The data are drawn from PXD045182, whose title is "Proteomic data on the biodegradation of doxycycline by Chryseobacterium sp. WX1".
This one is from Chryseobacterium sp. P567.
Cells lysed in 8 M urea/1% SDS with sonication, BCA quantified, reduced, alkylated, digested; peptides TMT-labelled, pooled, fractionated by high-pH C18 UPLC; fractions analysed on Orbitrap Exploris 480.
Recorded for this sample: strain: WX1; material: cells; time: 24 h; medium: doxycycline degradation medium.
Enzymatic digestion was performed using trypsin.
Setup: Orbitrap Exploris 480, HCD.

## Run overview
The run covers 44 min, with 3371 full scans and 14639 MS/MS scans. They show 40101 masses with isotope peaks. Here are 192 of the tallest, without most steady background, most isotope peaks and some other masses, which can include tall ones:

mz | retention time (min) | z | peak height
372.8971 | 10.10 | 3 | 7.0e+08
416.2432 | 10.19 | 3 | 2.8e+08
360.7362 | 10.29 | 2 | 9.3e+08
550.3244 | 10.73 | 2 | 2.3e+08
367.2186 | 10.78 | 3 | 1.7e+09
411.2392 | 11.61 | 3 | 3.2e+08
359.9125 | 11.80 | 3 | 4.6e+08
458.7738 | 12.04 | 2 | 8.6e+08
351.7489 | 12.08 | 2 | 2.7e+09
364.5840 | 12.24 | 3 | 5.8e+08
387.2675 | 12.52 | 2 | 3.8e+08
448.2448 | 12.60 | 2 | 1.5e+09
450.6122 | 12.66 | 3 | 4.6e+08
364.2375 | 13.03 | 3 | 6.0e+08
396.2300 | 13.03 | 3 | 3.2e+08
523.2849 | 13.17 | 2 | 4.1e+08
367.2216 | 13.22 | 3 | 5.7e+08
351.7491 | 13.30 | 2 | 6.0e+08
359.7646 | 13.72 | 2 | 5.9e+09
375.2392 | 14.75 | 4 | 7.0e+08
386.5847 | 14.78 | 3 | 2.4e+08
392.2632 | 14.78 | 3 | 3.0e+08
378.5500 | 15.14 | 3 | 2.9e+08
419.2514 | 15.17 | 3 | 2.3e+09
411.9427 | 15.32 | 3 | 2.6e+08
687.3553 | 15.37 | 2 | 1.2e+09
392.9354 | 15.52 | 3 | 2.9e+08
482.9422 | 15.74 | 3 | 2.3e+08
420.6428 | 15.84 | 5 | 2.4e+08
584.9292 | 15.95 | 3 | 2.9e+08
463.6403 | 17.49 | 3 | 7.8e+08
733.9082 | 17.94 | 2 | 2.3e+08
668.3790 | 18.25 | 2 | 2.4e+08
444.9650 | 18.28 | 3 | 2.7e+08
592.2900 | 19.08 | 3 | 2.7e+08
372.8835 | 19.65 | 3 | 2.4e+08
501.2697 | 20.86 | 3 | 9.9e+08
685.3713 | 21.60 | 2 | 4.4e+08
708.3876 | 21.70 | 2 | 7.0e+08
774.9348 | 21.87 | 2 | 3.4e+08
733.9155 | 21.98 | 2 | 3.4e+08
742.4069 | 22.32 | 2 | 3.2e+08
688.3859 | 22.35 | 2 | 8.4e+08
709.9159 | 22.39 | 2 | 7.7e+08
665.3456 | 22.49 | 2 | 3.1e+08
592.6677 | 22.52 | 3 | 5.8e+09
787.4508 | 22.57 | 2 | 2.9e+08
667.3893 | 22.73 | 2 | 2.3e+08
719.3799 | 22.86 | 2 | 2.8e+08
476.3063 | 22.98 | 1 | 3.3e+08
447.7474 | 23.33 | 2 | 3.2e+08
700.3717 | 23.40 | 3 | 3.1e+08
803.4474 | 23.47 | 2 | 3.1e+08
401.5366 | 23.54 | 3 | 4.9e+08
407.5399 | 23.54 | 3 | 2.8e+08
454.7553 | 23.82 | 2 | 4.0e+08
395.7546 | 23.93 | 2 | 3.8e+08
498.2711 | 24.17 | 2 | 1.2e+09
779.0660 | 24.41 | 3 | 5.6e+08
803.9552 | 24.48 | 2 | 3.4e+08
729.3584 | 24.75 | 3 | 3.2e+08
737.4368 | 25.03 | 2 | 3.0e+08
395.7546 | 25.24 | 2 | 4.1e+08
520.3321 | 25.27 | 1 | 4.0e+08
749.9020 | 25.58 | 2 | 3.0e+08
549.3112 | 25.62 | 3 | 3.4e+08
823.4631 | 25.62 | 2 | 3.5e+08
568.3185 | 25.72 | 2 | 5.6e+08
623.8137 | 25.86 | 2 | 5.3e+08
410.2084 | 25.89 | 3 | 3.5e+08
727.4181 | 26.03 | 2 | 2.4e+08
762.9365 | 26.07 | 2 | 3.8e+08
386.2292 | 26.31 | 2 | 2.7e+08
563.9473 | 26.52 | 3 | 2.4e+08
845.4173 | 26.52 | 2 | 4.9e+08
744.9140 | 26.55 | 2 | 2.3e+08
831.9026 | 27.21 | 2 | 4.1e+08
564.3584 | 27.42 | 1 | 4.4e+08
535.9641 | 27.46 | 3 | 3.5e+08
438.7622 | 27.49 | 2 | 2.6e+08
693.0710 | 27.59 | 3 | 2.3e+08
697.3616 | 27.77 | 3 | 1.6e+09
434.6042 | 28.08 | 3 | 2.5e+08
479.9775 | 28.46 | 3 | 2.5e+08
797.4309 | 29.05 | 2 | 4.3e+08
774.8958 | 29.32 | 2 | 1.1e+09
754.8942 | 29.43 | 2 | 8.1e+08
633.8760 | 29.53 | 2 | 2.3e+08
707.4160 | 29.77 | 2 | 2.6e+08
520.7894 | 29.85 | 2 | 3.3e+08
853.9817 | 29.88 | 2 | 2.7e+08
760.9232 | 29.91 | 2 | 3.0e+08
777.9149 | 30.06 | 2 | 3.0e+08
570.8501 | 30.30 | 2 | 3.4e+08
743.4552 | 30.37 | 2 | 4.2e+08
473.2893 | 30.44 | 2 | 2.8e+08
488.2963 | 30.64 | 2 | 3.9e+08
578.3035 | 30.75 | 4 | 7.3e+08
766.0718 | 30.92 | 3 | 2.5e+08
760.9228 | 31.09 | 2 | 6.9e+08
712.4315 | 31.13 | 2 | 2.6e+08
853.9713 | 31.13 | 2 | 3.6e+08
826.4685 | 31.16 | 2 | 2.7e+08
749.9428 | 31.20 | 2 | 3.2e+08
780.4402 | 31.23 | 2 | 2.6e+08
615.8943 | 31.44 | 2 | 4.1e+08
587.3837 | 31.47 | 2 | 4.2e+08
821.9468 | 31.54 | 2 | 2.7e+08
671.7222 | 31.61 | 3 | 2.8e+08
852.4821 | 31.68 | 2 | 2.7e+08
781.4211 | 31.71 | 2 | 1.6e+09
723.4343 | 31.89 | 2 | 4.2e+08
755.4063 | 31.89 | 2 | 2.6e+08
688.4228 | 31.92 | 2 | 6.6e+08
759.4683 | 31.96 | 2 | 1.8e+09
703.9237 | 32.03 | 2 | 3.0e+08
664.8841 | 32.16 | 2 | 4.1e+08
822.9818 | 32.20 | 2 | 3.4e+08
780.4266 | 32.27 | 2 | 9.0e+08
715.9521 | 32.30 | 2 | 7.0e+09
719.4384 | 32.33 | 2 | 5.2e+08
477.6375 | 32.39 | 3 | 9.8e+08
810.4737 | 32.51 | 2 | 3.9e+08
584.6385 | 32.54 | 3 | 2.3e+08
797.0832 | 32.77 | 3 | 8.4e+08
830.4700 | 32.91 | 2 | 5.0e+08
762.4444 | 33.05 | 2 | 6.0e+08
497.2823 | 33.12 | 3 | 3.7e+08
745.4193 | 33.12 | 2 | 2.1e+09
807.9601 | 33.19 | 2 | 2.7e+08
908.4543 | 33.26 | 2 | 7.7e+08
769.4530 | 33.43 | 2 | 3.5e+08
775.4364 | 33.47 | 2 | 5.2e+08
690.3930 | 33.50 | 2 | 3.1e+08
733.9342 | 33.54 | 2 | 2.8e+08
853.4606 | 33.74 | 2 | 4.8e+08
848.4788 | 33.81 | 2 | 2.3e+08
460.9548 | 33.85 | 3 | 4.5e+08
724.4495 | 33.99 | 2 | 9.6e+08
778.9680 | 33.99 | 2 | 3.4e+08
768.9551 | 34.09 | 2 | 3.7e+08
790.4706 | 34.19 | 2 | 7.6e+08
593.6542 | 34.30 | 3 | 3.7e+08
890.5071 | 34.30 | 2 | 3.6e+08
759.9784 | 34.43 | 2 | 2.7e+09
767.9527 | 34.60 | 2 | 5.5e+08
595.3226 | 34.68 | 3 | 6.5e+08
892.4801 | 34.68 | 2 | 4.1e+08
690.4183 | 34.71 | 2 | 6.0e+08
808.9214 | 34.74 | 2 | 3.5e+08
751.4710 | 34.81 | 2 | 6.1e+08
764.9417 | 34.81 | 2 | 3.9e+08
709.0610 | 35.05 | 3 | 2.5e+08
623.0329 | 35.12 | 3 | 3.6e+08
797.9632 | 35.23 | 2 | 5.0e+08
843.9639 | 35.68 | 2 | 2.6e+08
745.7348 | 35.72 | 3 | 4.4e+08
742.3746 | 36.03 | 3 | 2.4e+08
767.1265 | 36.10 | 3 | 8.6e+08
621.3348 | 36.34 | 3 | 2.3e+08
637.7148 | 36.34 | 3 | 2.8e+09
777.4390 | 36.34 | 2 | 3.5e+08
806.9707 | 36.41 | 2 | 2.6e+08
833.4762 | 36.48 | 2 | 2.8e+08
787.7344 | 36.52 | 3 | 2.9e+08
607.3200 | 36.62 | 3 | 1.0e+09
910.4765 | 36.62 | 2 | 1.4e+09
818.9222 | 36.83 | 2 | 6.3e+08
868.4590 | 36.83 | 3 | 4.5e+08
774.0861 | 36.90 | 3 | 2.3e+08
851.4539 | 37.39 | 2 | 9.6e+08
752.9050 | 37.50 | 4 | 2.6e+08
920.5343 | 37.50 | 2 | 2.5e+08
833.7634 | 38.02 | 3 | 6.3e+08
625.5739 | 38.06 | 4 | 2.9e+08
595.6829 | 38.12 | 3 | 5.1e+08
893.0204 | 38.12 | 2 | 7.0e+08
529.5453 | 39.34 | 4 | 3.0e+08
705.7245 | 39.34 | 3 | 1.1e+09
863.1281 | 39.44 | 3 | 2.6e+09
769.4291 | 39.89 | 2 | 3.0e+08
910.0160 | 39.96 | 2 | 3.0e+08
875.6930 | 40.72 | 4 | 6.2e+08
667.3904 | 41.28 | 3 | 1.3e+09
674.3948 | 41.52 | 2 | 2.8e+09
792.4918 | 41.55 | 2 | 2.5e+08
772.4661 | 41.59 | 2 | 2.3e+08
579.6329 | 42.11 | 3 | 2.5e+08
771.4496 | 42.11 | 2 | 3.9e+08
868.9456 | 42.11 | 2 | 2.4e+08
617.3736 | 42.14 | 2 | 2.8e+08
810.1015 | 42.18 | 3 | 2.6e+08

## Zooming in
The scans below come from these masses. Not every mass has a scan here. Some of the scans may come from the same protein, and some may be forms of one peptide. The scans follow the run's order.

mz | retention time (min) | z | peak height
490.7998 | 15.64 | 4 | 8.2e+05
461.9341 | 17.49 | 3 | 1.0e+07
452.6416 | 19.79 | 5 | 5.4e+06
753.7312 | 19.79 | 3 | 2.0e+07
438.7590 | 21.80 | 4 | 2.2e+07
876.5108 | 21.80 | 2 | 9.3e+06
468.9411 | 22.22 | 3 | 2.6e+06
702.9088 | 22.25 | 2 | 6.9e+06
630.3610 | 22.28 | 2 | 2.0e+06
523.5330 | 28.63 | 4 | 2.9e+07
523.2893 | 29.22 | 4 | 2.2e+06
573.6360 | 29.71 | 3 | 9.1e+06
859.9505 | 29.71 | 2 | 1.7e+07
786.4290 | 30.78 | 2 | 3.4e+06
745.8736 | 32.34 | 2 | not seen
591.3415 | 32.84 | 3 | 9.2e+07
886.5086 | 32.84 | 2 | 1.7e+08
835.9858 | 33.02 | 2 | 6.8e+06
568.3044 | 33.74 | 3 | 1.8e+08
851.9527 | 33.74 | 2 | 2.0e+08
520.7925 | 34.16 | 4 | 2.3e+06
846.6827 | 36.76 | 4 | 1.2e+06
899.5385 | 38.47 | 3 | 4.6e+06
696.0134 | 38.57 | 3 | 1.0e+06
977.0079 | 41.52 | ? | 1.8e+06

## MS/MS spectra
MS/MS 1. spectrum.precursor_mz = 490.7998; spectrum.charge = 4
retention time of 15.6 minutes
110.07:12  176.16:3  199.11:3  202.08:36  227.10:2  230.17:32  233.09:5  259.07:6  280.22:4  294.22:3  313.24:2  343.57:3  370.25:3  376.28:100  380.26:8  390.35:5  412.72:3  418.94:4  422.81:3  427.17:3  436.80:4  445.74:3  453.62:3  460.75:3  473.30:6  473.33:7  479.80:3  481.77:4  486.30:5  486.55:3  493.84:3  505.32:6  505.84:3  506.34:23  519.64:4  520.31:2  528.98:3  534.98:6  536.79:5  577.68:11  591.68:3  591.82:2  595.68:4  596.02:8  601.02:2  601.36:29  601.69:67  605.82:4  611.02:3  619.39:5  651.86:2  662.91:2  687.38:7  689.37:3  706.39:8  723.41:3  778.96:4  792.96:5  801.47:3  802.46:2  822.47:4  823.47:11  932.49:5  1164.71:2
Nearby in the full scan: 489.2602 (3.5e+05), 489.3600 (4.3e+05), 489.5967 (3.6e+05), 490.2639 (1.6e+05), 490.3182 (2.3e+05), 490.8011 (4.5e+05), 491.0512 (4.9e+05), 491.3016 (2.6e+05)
ID: [+229.1629]-K[+229.1629]ATIRPESNEK[+229.1629] (very strong)
Assigned peaks:
| m/z | ion |
|---|---|
| 376.28 | y1+ |
| 505.32 | y2+ |
| 706.39 | y4+ |
| 932.49 | y6+ |
| 651.86 | y9++ |
| 687.38 | y10++ |
| 294.22 | b1++ |
| 380.26 | b3++ |
| 436.80 | b4++ |
| 343.57 | b5+++ |
| 418.94 | b7+++ |
| 792.96 | b10++ |
| 528.98 | b10+++ |
| 601.36 | y3-H2O+ |
| 689.37 | y4-NH3+ |
| 506.34 | b5-NH3++ |
| 619.39 | b7-NH3++ |
| 662.91 | b8-NH3++ |
| 486.30 | parent-H2O++++ |
| 486.55 | parent-NH3++++ |
| 199.11 | internal PE-CO |
| 227.10 | internal PE |
| 230.17 | tag ion |

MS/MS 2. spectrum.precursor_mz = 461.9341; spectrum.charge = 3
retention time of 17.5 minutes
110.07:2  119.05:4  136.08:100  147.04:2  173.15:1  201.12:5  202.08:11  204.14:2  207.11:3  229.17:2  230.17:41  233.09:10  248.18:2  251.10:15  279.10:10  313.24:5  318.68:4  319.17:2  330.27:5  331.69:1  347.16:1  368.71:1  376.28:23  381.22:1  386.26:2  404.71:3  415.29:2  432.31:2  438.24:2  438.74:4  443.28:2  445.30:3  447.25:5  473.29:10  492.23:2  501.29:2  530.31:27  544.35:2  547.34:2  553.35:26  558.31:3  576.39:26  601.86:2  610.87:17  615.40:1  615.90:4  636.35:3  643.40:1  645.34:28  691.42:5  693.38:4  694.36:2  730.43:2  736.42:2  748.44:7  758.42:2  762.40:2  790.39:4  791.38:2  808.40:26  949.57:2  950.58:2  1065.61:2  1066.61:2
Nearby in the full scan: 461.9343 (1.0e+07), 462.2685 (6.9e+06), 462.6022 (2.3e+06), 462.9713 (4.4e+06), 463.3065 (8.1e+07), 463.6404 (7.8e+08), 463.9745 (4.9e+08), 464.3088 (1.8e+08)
ID: YDK[+229.1629]GDISK[+229.1629] (very strong)
Assigned peaks:
| m/z | ion |
|---|---|
| 376.28 | y1+ |
| 576.39 | y3+ |
| 691.42 | y4+ |
| 748.44 | y5+ |
| 553.35 | y6++ |
| 610.87 | y7++ |
| 279.10 | b2+ |
| 636.35 | b3+ |
| 318.68 | b3++ |
| 693.38 | b4+ |
| 808.40 | b5+ |
| 404.71 | b5++ |
| 445.30 | y2-H2O+ |
| 730.43 | y5-H2O+ |
| 544.35 | y6-H2O++ |
| 601.86 | y7-H2O++ |
| 790.39 | b5-H2O+ |
| 791.38 | b5-NH3+ |
| 251.10 | a2+ |
| 201.12 | internal IS |
| 415.29 | internal K[+229.1629]G |
| 473.29 | internal DK[+229.1629] |
| 530.31 | internal DK[+229.1629]G |
| 643.40 | internal K[+229.1629]GDI |
| 645.34 | internal DK[+229.1629]GD |
| 136.08 | imm(Y) |
| 230.17 | tag ion |

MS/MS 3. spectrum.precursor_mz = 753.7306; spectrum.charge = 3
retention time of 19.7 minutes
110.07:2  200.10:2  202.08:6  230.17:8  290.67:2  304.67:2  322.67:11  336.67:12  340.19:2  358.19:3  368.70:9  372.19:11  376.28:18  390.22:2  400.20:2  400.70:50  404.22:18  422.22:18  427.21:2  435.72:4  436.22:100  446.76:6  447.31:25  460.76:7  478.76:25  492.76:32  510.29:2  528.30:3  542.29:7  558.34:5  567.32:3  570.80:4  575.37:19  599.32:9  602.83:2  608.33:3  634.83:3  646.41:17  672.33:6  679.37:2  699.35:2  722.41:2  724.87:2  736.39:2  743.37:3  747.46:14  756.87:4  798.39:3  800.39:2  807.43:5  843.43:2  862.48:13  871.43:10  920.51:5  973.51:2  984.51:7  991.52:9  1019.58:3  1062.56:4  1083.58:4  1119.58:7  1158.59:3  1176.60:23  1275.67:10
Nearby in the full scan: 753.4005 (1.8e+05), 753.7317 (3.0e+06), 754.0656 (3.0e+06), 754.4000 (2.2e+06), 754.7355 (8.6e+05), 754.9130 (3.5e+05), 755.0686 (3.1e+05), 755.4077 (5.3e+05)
ID: [+229.1629]-TM[+15.9949]GHAGAIVGGAEDTAQAK[+229.1629] (very strong)
Assigned peaks:
| m/z | ion |
|---|---|
| 376.28 | y1+ |
| 447.31 | y2+ |
| 575.37 | y3+ |
| 646.41 | y4+ |
| 747.46 | y5+ |
| 862.48 | y6+ |
| 991.52 | y7+ |
| 1062.56 | y8+ |
| 1119.58 | y9+ |
| 1176.60 | y10+ |
| 1275.67 | y11+ |
| 672.33 | b4+ |
| 336.67 | b4++ |
| 743.37 | b5+ |
| 372.19 | b5++ |
| 800.39 | b6+ |
| 400.70 | b6++ |
| 871.43 | b7+ |
| 436.22 | b7++ |
| 984.51 | b8+ |
| 492.76 | b8++ |
| 1083.58 | b9+ |
| 542.29 | b9++ |
| 570.80 | b10++ |
| 599.32 | b11++ |
| 634.83 | b12++ |
| 699.35 | b13++ |
| 756.87 | b14++ |
| 558.34 | y3-NH3+ |
| 973.51 | y7-H2O+ |
| 1158.59 | y10-H2O+ |
| 608.33 | b4-CH4SO+ |
| 679.37 | b5-CH4SO+ |
| 736.39 | b6-CH4SO+ |
| 807.43 | b7-CH4SO+ |
| 427.21 | b7-H2O++ |
| 920.51 | b8-CH4SO+ |
| 1019.58 | b9-CH4SO+ |
| 798.39 | b15-H2O++ |
| 843.43 | a7+ |
| 200.10 | internal AQ |
| 110.07 | imm(H) |
| 230.17 | tag ion |

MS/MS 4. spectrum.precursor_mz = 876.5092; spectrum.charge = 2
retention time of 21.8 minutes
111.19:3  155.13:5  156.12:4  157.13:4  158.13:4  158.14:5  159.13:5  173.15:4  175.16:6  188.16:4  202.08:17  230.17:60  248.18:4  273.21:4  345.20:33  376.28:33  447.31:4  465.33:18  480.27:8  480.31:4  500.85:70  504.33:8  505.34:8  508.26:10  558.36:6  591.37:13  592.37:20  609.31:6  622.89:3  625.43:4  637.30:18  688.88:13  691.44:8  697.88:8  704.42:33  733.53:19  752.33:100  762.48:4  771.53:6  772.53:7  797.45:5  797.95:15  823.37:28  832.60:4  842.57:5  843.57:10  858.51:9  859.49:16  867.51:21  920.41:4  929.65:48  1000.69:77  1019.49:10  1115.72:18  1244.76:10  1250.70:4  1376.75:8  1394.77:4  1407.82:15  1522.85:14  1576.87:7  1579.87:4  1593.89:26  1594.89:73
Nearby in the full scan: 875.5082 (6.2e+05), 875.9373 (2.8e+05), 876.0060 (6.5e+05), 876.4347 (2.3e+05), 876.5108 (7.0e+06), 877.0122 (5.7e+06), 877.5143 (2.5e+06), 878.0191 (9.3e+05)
ID: [+229.1629]-DYEDAPVK[+229.1629]K[+229.1629] (very strong)
Assigned peaks:
| m/z | ion |
|---|---|
| 376.28 | y1+ |
| 733.53 | y2+ |
| 832.60 | y3+ |
| 929.65 | y4+ |
| 465.33 | y4++ |
| 1000.69 | y5+ |
| 500.85 | y5++ |
| 1115.72 | y6+ |
| 558.36 | y6++ |
| 1244.76 | y7+ |
| 622.89 | y7++ |
| 1407.82 | y8+ |
| 704.42 | y8++ |
| 345.20 | b1+ |
| 508.26 | b2+ |
| 637.30 | b3+ |
| 752.33 | b4+ |
| 823.37 | b5+ |
| 920.41 | b6+ |
| 1019.49 | b7+ |
| 1376.75 | b8+ |
| 688.88 | b8++ |
| 480.27 | a2+ |
| 609.31 | a3+ |
| 867.51 | parent-H2O++ |
| 625.43 | internal APVK[+229.1629] |
| 230.17 | tag ion |

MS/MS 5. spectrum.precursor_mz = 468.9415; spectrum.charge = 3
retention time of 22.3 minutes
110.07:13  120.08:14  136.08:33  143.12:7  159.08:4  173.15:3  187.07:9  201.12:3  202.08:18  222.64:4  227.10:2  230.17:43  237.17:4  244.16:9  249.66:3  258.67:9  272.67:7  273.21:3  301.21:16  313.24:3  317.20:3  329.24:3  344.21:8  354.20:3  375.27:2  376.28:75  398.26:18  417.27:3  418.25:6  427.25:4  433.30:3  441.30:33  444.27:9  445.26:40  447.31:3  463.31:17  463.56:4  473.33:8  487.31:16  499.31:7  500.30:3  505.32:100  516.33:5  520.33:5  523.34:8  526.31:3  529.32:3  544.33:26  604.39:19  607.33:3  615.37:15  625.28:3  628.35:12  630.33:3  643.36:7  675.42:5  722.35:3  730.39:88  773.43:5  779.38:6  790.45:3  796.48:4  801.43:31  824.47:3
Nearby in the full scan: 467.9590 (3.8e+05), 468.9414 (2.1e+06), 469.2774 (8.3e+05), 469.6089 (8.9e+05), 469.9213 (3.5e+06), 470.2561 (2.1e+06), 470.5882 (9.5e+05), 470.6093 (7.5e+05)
ID: [+229.1629]-NTVADAVEK[+229.1629] (very strong)
Assigned peaks:
| m/z | ion |
|---|---|
| 376.28 | y1+ |
| 505.32 | y2+ |
| 604.39 | y3+ |
| 675.42 | y4+ |
| 790.45 | y5+ |
| 344.21 | b1+ |
| 445.26 | b2+ |
| 544.33 | b3+ |
| 615.37 | b4+ |
| 730.39 | b5+ |
| 801.43 | b6+ |
| 487.31 | y2-H2O+ |
| 244.16 | y2-H2O++ |
| 427.25 | b2-H2O+ |
| 526.31 | b3-H2O+ |
| 516.33 | a3+ |
| 773.43 | a6+ |
| 159.08 | internal AD-CO |
| 187.07 | internal AD |
| 201.12 | internal TV |
| 230.17 | tag ion |

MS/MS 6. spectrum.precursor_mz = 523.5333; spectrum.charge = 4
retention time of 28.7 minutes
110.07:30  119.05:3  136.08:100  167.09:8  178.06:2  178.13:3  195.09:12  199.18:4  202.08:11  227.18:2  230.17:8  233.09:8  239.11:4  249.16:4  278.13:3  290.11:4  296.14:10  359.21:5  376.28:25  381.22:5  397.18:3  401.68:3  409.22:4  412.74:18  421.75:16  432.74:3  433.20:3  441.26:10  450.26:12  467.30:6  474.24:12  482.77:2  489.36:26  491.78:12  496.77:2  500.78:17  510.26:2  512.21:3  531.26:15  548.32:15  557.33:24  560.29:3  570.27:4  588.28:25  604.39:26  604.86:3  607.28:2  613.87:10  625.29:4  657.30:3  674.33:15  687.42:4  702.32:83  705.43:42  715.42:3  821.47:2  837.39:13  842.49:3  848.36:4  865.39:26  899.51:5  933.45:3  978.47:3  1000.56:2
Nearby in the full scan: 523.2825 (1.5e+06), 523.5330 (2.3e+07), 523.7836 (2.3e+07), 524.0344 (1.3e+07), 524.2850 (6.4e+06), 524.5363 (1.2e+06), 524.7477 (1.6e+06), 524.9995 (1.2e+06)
ID: [+229.1629]-EN[+0.9840]GGNYLLTGHTDIK[+229.1629] (very strong)
Assigned peaks:
| m/z | ion |
|---|---|
| 376.28 | y1+ |
| 489.36 | y2+ |
| 604.39 | y3+ |
| 705.43 | y4+ |
| 842.49 | y5+ |
| 421.75 | y5++ |
| 899.51 | y6+ |
| 450.26 | y6++ |
| 1000.56 | y7+ |
| 500.78 | y7++ |
| 557.33 | y8++ |
| 613.87 | y9++ |
| 359.21 | b1+ |
| 474.24 | b2+ |
| 531.26 | b3+ |
| 588.28 | b4+ |
| 702.32 | b5+ |
| 865.39 | b6+ |
| 978.47 | b7+ |
| 687.42 | y4-H2O+ |
| 412.74 | y5-H2O++ |
| 441.26 | y6-H2O++ |
| 491.78 | y7-H2O++ |
| 548.32 | y8-H2O++ |
| 604.86 | y9-H2O++ |
| 570.27 | b4-H2O+ |
| 848.36 | b6-NH3+ |
| 560.29 | a4+ |
| 674.33 | a5+ |
| 837.39 | a6+ |
| 167.09 | internal GH-CO |
| 195.09 | internal GH |
| 199.18 | internal LL-CO |
| 227.18 | internal LL |
| 239.11 | internal HT |
| 278.13 | internal TGH-H2O |
| 296.14 | internal TGH |
| 397.18 | internal TGHT |
| 409.22 | internal LTGH |
| 110.07 | imm(H) |
| 136.08 | imm(Y) |
| 230.17 | tag ion |

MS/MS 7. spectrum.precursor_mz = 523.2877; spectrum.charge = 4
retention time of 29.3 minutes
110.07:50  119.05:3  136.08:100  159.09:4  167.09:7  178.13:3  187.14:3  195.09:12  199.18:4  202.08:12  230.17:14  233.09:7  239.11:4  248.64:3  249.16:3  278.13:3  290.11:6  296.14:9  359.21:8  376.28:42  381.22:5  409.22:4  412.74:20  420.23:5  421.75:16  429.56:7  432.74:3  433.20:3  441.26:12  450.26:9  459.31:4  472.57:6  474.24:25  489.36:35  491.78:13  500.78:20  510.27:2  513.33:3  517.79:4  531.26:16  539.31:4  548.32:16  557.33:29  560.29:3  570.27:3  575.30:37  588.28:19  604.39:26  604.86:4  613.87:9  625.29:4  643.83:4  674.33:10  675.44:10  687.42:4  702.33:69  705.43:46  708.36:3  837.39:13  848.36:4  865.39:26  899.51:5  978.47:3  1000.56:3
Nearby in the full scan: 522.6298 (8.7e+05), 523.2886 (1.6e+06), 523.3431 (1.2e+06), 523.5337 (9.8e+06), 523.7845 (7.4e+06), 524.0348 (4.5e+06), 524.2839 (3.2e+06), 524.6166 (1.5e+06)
Against scan 6, the neutral mass is about 0.98 Da lighter. Recurring here: scan 6's y4+, y5++, y6+, y6++, y7+, y7++, y8++ and y9++.
ID: [+229.1629]-ENGGNYLLTGHTDIK[+229.1629] (very strong)
Assigned peaks:
| m/z | ion |
|---|---|
| 376.28 | y1+ |
| 489.36 | y2+ |
| 604.39 | y3+ |
| 705.43 | y4+ |
| 421.75 | y5++ |
| 899.51 | y6+ |
| 450.26 | y6++ |
| 1000.56 | y7+ |
| 500.78 | y7++ |
| 557.33 | y8++ |
| 613.87 | y9++ |
| 359.21 | b1+ |
| 687.42 | y4-H2O+ |
| 412.74 | y5-H2O++ |
| 441.26 | y6-H2O++ |
| 491.78 | y7-H2O++ |
| 548.32 | y8-H2O++ |
| 604.86 | y9-H2O++ |
| 570.27 | b4-NH3+ |
| 167.09 | internal GH-CO |
| 195.09 | internal GH |
| 239.11 | internal HT |
| 278.13 | internal TGH-H2O |
| 296.14 | internal TGH |
| 409.22 | internal LTGH |
| 110.07 | imm(H) |
| 136.08 | imm(Y) |
| 230.17 | tag ion |

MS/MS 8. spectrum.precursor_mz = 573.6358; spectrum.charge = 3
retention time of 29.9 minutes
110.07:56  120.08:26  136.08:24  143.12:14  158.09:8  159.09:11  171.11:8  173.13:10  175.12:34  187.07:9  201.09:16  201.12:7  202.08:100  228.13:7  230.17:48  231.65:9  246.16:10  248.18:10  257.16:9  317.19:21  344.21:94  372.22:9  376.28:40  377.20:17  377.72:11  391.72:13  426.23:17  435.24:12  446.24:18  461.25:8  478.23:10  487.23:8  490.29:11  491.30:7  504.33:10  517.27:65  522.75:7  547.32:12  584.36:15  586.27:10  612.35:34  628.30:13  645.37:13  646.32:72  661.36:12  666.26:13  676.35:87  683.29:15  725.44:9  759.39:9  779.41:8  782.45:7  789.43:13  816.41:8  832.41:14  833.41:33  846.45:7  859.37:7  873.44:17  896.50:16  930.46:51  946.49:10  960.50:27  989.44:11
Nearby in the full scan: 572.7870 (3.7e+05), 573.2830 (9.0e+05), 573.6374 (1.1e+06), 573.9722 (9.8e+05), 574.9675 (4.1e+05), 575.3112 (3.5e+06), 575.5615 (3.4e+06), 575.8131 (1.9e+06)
ID: [+229.1629]-M[+15.9949]IGEIGGGLEAEAAR (very strong)
Assigned peaks:
| m/z | ion |
|---|---|
| 175.12 | y1+ |
| 246.16 | y2+ |
| 317.19 | y3+ |
| 446.24 | y4+ |
| 517.27 | y5+ |
| 646.32 | y6+ |
| 759.39 | y7+ |
| 816.41 | y8+ |
| 873.44 | y9+ |
| 930.46 | y10+ |
| 377.20 | b1+ |
| 490.29 | b2+ |
| 547.32 | b3+ |
| 676.35 | b4+ |
| 789.43 | b5+ |
| 846.45 | b6+ |
| 960.50 | b8+ |
| 158.09 | y1-NH3+ |
| 628.30 | y6-H2O+ |
| 612.35 | b4-CH4SO+ |
| 725.44 | b5-CH4SO+ |
| 896.50 | b8-CH4SO+ |
| 228.13 | internal IGG |
| 230.17 | tag ion |

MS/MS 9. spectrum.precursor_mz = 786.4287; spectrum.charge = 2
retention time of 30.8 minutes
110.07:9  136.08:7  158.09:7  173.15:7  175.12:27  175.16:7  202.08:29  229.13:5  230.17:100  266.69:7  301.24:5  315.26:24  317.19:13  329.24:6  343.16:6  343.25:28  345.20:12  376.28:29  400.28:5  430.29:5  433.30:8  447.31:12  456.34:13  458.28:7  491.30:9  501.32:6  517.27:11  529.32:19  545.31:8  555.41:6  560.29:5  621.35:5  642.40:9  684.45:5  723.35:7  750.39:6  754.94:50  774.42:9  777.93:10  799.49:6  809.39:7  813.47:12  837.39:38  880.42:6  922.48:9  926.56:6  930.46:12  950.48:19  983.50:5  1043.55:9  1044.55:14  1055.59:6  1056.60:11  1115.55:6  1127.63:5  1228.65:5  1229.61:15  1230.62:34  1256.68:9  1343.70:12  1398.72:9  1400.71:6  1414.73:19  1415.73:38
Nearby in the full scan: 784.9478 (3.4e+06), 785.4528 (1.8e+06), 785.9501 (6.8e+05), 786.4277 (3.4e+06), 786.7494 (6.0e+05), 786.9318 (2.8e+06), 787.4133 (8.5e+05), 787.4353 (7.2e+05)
Compared with scan 8, this peptide measures about 147.04 Da lighter. Shared peaks include that scan's y1+, y3+, y5+ and y10+. Moved by the same mass: that scan's b3+ to 400.28 (b2+ here), b4+ to 529.32 (b3+ here), b5+ to 642.40 (b4+ here), b8+ to 813.47 (b7+ here).
ID: [+229.1629]-IGEIGGGLEAEAAR (strong)
Assigned peaks:
| m/z | ion |
|---|---|
| 175.12 | y1+ |
| 317.19 | y3+ |
| 517.27 | y5+ |
| 930.46 | y10+ |
| 1043.55 | y11+ |
| 1229.61 | y13+ |
| 343.25 | b1+ |
| 400.28 | b2+ |
| 529.32 | b3+ |
| 642.40 | b4+ |
| 813.47 | b7+ |
| 926.56 | b8+ |
| 1055.59 | b9+ |
| 158.09 | y1-NH3+ |
| 229.13 | y2-NH3+ |
| 315.26 | a1+ |
| 501.32 | a3+ |
| 343.16 | internal AEAA |
| 230.17 | tag ion |

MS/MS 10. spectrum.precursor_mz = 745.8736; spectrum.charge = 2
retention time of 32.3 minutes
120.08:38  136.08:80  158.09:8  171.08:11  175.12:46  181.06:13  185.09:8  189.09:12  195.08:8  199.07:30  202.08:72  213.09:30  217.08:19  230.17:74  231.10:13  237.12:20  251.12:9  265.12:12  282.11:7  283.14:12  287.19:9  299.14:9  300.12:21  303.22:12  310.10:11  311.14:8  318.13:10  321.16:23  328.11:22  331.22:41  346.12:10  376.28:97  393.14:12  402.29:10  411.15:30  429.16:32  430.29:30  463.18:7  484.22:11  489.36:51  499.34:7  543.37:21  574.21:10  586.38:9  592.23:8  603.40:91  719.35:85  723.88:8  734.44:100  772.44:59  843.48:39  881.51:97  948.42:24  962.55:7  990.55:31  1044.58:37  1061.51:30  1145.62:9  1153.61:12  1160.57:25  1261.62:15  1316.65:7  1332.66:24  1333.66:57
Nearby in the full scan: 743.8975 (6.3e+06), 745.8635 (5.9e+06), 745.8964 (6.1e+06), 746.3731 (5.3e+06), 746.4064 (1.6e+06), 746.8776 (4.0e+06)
ID: ESETYFMNLK[+229.1629] (very strong)
Assigned peaks:
| m/z | ion |
|---|---|
| 376.28 | y1+ |
| 489.36 | y2+ |
| 603.40 | y3+ |
| 734.44 | y4+ |
| 881.51 | y5+ |
| 1044.58 | y6+ |
| 1145.62 | y7+ |
| 217.08 | b2+ |
| 346.12 | b3+ |
| 586.38 | y3-NH3+ |
| 199.07 | b2-H2O+ |
| 328.11 | b3-H2O+ |
| 429.16 | b4-H2O+ |
| 592.23 | b5-H2O+ |
| 189.09 | a2+ |
| 318.13 | a3+ |
| 213.09 | internal ET-H2O |
| 231.10 | internal ET |
| 237.12 | internal TY-CO |
| 265.12 | internal TY |
| 283.14 | internal YF-CO |
| 311.14 | internal YF |
| 120.08 | imm(F) |
| 136.08 | imm(Y) |
| 230.17 | tag ion |

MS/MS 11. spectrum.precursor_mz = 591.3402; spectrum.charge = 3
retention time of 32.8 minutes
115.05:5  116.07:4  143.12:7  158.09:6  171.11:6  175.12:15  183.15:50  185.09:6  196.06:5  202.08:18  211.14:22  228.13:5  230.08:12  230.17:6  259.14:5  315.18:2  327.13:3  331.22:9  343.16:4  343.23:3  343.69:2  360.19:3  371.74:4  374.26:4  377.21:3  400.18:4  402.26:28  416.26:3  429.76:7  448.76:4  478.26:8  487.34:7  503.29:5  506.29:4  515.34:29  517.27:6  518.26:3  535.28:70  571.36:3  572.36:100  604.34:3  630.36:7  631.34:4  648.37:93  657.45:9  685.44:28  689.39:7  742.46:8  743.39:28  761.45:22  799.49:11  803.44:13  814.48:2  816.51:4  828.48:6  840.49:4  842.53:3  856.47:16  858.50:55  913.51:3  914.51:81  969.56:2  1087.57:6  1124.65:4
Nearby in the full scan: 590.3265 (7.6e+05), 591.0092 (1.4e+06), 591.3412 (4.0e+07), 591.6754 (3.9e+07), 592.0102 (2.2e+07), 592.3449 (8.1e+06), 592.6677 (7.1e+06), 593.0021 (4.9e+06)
ID: [+229.1629]-TAIGIGGDPIIGTTTR (very strong)
Assigned peaks:
| m/z | ion |
|---|---|
| 175.12 | y1+ |
| 377.21 | y3+ |
| 478.26 | y4+ |
| 535.28 | y5+ |
| 648.37 | y6+ |
| 761.45 | y7+ |
| 858.50 | y8+ |
| 429.76 | y8++ |
| 1087.57 | y11+ |
| 331.22 | b1+ |
| 402.26 | b2+ |
| 515.34 | b3+ |
| 572.36 | b4+ |
| 685.44 | b5+ |
| 742.46 | b6+ |
| 799.49 | b7+ |
| 914.51 | b8+ |
| 1124.65 | b10+ |
| 158.09 | y1-NH3+ |
| 259.14 | y2-NH3+ |
| 360.19 | y3-NH3+ |
| 517.27 | y5-H2O+ |
| 518.26 | y5-NH3+ |
| 630.36 | y6-H2O+ |
| 631.34 | y6-NH3+ |
| 840.49 | y8-H2O+ |
| 374.26 | a2+ |
| 487.34 | a3+ |
| 657.45 | a5+ |
| 115.05 | internal GG |
| 143.12 | internal IG-CO |
| 171.11 | internal IG |
| 183.15 | internal PI-CO |
| 211.14 | internal PI |
| 228.13 | internal GIG |
| 230.08 | internal GGD |
| 327.13 | internal GGDP |
| 343.16 | internal IGGD |
| 230.17 | tag ion |

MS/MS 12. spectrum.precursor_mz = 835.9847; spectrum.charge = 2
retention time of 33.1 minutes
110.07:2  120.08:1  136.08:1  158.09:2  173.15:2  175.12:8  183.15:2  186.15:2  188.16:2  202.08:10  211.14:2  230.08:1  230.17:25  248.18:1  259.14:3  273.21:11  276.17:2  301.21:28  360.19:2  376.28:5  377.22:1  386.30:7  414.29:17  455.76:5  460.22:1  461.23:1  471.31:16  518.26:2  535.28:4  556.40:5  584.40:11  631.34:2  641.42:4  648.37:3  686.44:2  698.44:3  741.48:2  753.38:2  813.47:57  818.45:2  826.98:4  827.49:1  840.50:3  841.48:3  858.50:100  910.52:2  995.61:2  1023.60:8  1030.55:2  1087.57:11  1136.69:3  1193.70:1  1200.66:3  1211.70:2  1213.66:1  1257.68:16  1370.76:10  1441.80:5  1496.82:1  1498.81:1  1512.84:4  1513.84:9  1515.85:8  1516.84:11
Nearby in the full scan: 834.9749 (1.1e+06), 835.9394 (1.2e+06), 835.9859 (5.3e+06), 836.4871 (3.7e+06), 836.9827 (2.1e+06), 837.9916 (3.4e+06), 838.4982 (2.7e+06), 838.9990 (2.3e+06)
Compared with scan 11, the neutral mass is about 101.04 Da lighter. Shared peaks include scan 11's y1+, y3+, y5+, y6+, y8+ and y11+. Moved by the same mass: scan 11's b2+ to 301.21 (b1+ here), b3+ to 414.29 (b2+ here), b4+ to 471.31 (b3+ here), b5+ to 584.40 (b4+ here), b6+ to 641.42 (b5+ here).
ID: [+229.1629]-AIGIGGDPIIGTTTR (very strong)
Assigned peaks:
| m/z | ion |
|---|---|
| 175.12 | y1+ |
| 276.17 | y2+ |
| 377.22 | y3+ |
| 535.28 | y5+ |
| 648.37 | y6+ |
| 858.50 | y8+ |
| 1030.55 | y10+ |
| 1087.57 | y11+ |
| 1200.66 | y12+ |
| 1257.68 | y13+ |
| 1370.76 | y14+ |
| 301.21 | b1+ |
| 414.29 | b2+ |
| 471.31 | b3+ |
| 584.40 | b4+ |
| 641.42 | b5+ |
| 698.44 | b6+ |
| 813.47 | b7+ |
| 910.52 | b8+ |
| 1023.60 | b9+ |
| 1136.69 | b10+ |
| 1193.70 | b11+ |
| 158.09 | y1-NH3+ |
| 259.14 | y2-NH3+ |
| 360.19 | y3-NH3+ |
| 461.23 | y4-NH3+ |
| 518.26 | y5-NH3+ |
| 631.34 | y6-NH3+ |
| 840.50 | y8-H2O+ |
| 841.48 | y8-NH3+ |
| 273.21 | a1+ |
| 386.30 | a2+ |
| 556.40 | a4+ |
| 995.61 | a9+ |
| 826.98 | parent-H2O++ |
| 183.15 | internal PI-CO |
| 211.14 | internal PI |
| 230.08 | internal GGD |
| 230.17 | tag ion |

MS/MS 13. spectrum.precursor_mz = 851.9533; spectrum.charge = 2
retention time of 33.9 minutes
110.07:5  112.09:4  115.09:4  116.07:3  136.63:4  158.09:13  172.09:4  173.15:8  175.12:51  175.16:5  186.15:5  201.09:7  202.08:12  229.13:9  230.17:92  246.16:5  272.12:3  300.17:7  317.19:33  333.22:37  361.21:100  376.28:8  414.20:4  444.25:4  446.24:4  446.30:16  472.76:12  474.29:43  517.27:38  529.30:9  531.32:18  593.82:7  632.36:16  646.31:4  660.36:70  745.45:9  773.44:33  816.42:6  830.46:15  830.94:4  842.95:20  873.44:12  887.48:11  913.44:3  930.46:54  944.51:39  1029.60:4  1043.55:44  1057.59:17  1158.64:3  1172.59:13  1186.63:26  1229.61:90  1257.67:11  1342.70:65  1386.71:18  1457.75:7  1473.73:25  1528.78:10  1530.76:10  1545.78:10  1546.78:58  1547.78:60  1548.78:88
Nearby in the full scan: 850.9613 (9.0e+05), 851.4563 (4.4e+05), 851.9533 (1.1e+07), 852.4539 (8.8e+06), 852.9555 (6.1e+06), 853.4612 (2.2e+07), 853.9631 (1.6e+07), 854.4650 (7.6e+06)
Against scan 8, the neutral mass is about 15.99 Da lighter. Recurring here: that scan's y2+, y3+, y4+, y5+, y6+, y8+, y9+ and y10+. Shifted by that mass: scan 8's b1+ to 361.21, b2+ to 474.29, b3+ to 531.32, b4+ to 660.36, b5+ to 773.44.
ID: [+229.1629]-MIGEIGGGLEAEAAR (very strong)
Assigned peaks:
| m/z | ion |
|---|---|
| 175.12 | y1+ |
| 246.16 | y2+ |
| 317.19 | y3+ |
| 446.24 | y4+ |
| 517.27 | y5+ |
| 646.31 | y6+ |
| 816.42 | y8+ |
| 873.44 | y9+ |
| 930.46 | y10+ |
| 1043.55 | y11+ |
| 1172.59 | y12+ |
| 1229.61 | y13+ |
| 1342.70 | y14+ |
| 361.21 | b1+ |
| 474.29 | b2+ |
| 531.32 | b3+ |
| 660.36 | b4+ |
| 773.44 | b5+ |
| 830.46 | b6+ |
| 887.48 | b7+ |
| 944.51 | b8+ |
| 1057.59 | b9+ |
| 1186.63 | b10+ |
| 1257.67 | b11+ |
| 1386.71 | b12+ |
| 1457.75 | b13+ |
| 1528.78 | b14+ |
| 158.09 | y1-NH3+ |
| 229.13 | y2-NH3+ |
| 300.17 | y3-NH3+ |
| 913.44 | y10-NH3+ |
| 333.22 | a1+ |
| 446.30 | a2+ |
| 632.36 | a4+ |
| 745.45 | a5+ |
| 1029.60 | a9+ |
| 1158.64 | a10+ |
| 842.95 | parent-H2O++ |
| 201.09 | internal EA |
| 272.12 | internal AEA |
| 112.09 | imm(R-NH3) |
| 230.17 | tag ion |

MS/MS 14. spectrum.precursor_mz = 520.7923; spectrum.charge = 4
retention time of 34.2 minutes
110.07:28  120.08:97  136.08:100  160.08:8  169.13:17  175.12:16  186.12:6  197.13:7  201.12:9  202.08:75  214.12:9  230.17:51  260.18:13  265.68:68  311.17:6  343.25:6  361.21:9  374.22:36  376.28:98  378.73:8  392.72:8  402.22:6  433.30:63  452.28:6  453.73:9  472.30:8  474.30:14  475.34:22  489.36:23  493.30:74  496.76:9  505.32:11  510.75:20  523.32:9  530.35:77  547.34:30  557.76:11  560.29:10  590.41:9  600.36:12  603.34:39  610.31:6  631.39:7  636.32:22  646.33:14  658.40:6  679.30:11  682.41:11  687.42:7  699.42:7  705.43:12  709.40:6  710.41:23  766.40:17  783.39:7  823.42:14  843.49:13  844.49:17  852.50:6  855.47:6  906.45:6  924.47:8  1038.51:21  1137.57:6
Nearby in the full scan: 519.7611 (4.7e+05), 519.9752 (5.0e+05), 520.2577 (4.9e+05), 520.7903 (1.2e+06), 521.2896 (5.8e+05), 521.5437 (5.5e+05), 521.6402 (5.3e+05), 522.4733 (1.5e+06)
ID: [+229.1629]-MIEYGTNVVGGVTPGK[+229.1629] (very strong)
Assigned peaks:
| m/z | ion |
|---|---|
| 376.28 | y1+ |
| 433.30 | y2+ |
| 530.35 | y3+ |
| 265.68 | y3++ |
| 631.39 | y4+ |
| 472.30 | y8++ |
| 361.21 | b1+ |
| 474.30 | b2+ |
| 603.34 | b3+ |
| 766.40 | b4+ |
| 823.42 | b5+ |
| 924.47 | b6+ |
| 1038.51 | b7+ |
| 1137.57 | b8+ |
| 906.45 | b6-H2O+ |
| 186.12 | internal NV-CO |
| 201.12 | internal VT |
| 214.12 | internal NV |
| 136.08 | imm(Y) |
| 230.17 | tag ion |

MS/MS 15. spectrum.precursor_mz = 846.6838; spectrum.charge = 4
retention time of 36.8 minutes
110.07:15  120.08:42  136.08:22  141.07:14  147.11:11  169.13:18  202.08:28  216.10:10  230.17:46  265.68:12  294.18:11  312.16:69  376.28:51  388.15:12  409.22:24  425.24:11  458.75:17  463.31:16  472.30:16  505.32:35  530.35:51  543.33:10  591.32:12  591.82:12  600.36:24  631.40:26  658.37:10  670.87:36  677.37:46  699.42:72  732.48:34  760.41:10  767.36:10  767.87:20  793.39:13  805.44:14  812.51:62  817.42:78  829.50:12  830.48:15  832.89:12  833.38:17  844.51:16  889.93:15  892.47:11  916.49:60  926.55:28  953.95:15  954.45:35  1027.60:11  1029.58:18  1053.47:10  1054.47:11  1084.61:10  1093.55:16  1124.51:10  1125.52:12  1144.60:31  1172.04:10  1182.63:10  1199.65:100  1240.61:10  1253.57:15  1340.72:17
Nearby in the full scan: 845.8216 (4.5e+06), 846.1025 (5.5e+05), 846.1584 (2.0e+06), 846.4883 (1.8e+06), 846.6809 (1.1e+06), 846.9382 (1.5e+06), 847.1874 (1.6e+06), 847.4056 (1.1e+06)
Relative to scan 14, this peptide measures about 1303.57 Da heavier. Recurring here: that scan's y1+, y3+, y3++, y4+ and y8++.
ID: [+229.1629]-GFTGNEGTFHAGQMIEYGTNVVGGVTPGK[+229.1629] (strong)
Assigned peaks:
| m/z | ion |
|---|---|
| 376.28 | y1+ |
| 530.35 | y3+ |
| 265.68 | y3++ |
| 631.40 | y4+ |
| 844.51 | y7+ |
| 472.30 | y8++ |
| 767.36 | b13++ |
| 832.89 | b14++ |
| 953.95 | b16++ |
| 926.55 | y8-NH3+ |
| 110.07 | imm(H) |
| 120.08 | imm(F) |
| 136.08 | imm(Y) |
| 230.17 | tag ion |
| 833.38 | b14++ iso1 |

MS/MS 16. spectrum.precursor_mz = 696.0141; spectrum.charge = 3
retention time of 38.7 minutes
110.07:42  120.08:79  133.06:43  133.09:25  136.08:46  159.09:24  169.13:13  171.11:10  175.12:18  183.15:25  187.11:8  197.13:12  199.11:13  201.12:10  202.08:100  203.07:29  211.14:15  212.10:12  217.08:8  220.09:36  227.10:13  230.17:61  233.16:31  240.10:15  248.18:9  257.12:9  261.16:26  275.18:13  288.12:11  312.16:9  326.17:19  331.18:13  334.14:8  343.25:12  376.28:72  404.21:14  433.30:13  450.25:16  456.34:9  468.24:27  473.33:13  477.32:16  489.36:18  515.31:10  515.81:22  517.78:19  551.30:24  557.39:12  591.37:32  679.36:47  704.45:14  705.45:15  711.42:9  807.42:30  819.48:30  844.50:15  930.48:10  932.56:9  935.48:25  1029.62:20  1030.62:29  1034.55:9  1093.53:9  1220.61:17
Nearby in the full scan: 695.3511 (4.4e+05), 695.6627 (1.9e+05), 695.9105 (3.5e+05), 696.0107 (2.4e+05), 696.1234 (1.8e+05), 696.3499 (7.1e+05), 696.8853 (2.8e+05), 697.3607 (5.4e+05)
ID: [+229.1629]-GYTQQQVADFIATDVSN (very strong)
Assigned peaks:
| m/z | ion |
|---|---|
| 133.06 | y1+ |
| 220.09 | y2+ |
| 450.25 | b2+ |
| 551.30 | b3+ |
| 679.36 | b4+ |
| 807.42 | b5+ |
| 935.48 | b6+ |
| 1034.55 | b7+ |
| 1220.61 | b9+ |
| 203.07 | y2-NH3+ |
| 288.12 | internal ATD |
| 334.14 | internal ADF |
| 120.08 | imm(F) |
| 136.08 | imm(Y) |
| 230.17 | tag ion |

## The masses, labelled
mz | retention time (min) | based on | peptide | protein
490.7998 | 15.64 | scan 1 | [+229.1629]-K[+229.1629]ATIRPESNEK[+229.1629] | OmpA family protein (A0A411DK54)
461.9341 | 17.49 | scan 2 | YDK[+229.1629]GDISK[+229.1629] | Damage-inducible protein DinB (A0A411DMR8)
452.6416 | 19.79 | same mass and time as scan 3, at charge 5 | [+229.1629]-TM[+15.9949]GHAGAIVGGAEDTAQAK[+229.1629] | sucD
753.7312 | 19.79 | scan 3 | [+229.1629]-TM[+15.9949]GHAGAIVGGAEDTAQAK[+229.1629] | sucD
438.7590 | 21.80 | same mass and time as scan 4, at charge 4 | [+229.1629]-DYEDAPVK[+229.1629]K[+229.1629] | OmpA family protein (A0A411DK54)
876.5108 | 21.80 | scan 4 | [+229.1629]-DYEDAPVK[+229.1629]K[+229.1629] | OmpA family protein (A0A411DK54)
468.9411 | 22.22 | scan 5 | [+229.1629]-NTVADAVEK[+229.1629] | sucD
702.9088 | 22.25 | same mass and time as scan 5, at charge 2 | [+229.1629]-NTVADAVEK[+229.1629] | sucD
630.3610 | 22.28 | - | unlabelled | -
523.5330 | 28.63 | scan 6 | [+229.1629]-EN[+0.9840]GGNYLLTGHTDIK[+229.1629] | OmpA family protein (A0A411DK54)
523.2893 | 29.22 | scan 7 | [+229.1629]-ENGGNYLLTGHTDIK[+229.1629] | OmpA family protein (A0A411DK54)
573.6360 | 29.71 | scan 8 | [+229.1629]-M[+15.9949]IGEIGGGLEAEAAR | sucD
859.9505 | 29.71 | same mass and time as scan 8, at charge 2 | [+229.1629]-M[+15.9949]IGEIGGGLEAEAAR | sucD
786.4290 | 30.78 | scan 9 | [+229.1629]-IGEIGGGLEAEAAR | sucD
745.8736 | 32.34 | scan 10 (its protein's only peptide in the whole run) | ESETYFMNLK[+229.1629] | Alpha/beta hydrolase (A0A411DL30) (rests on one peptide)
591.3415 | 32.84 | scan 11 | [+229.1629]-TAIGIGGDPIIGTTTR | sucD
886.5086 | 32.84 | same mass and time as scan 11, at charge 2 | [+229.1629]-TAIGIGGDPIIGTTTR | sucD
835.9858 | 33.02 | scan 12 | [+229.1629]-AIGIGGDPIIGTTTR | sucD
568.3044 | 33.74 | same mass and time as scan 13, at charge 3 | [+229.1629]-MIGEIGGGLEAEAAR | sucD
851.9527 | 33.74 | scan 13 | [+229.1629]-MIGEIGGGLEAEAAR | sucD
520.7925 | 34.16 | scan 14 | [+229.1629]-MIEYGTNVVGGVTPGK[+229.1629] | sucD
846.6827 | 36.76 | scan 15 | [+229.1629]-GFTGNEGTFHAGQMIEYGTNVVGGVTPGK[+229.1629] | sucD
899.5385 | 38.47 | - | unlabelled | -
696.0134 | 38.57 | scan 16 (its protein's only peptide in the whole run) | [+229.1629]-GYTQQQVADFIATDVSN | HTH cro/C1-type domain-containing protein (A0A0N0ZVL8) (rests on one peptide)
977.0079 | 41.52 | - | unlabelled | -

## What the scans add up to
- Scans 1, 4, 6 and 7: 3 peptides of OmpA family protein (EU348_05920, A0A411DK54, Chryseobacterium indologenes). These scans cover residues 379-389, 399-413 and 488-496 of its 508 residues.
- Scans 3, 5, 8, 9, 11, 12, 13, 14 and 15: 8 peptides of Succinate--CoA ligase [ADP-forming] subunit alpha (sucD, A0A1Z3W3T2, Chryseobacterium indologenes). These scans cover residues 15-43, 55-63, 174-189, 206-220 and 245-263 of its 290 residues.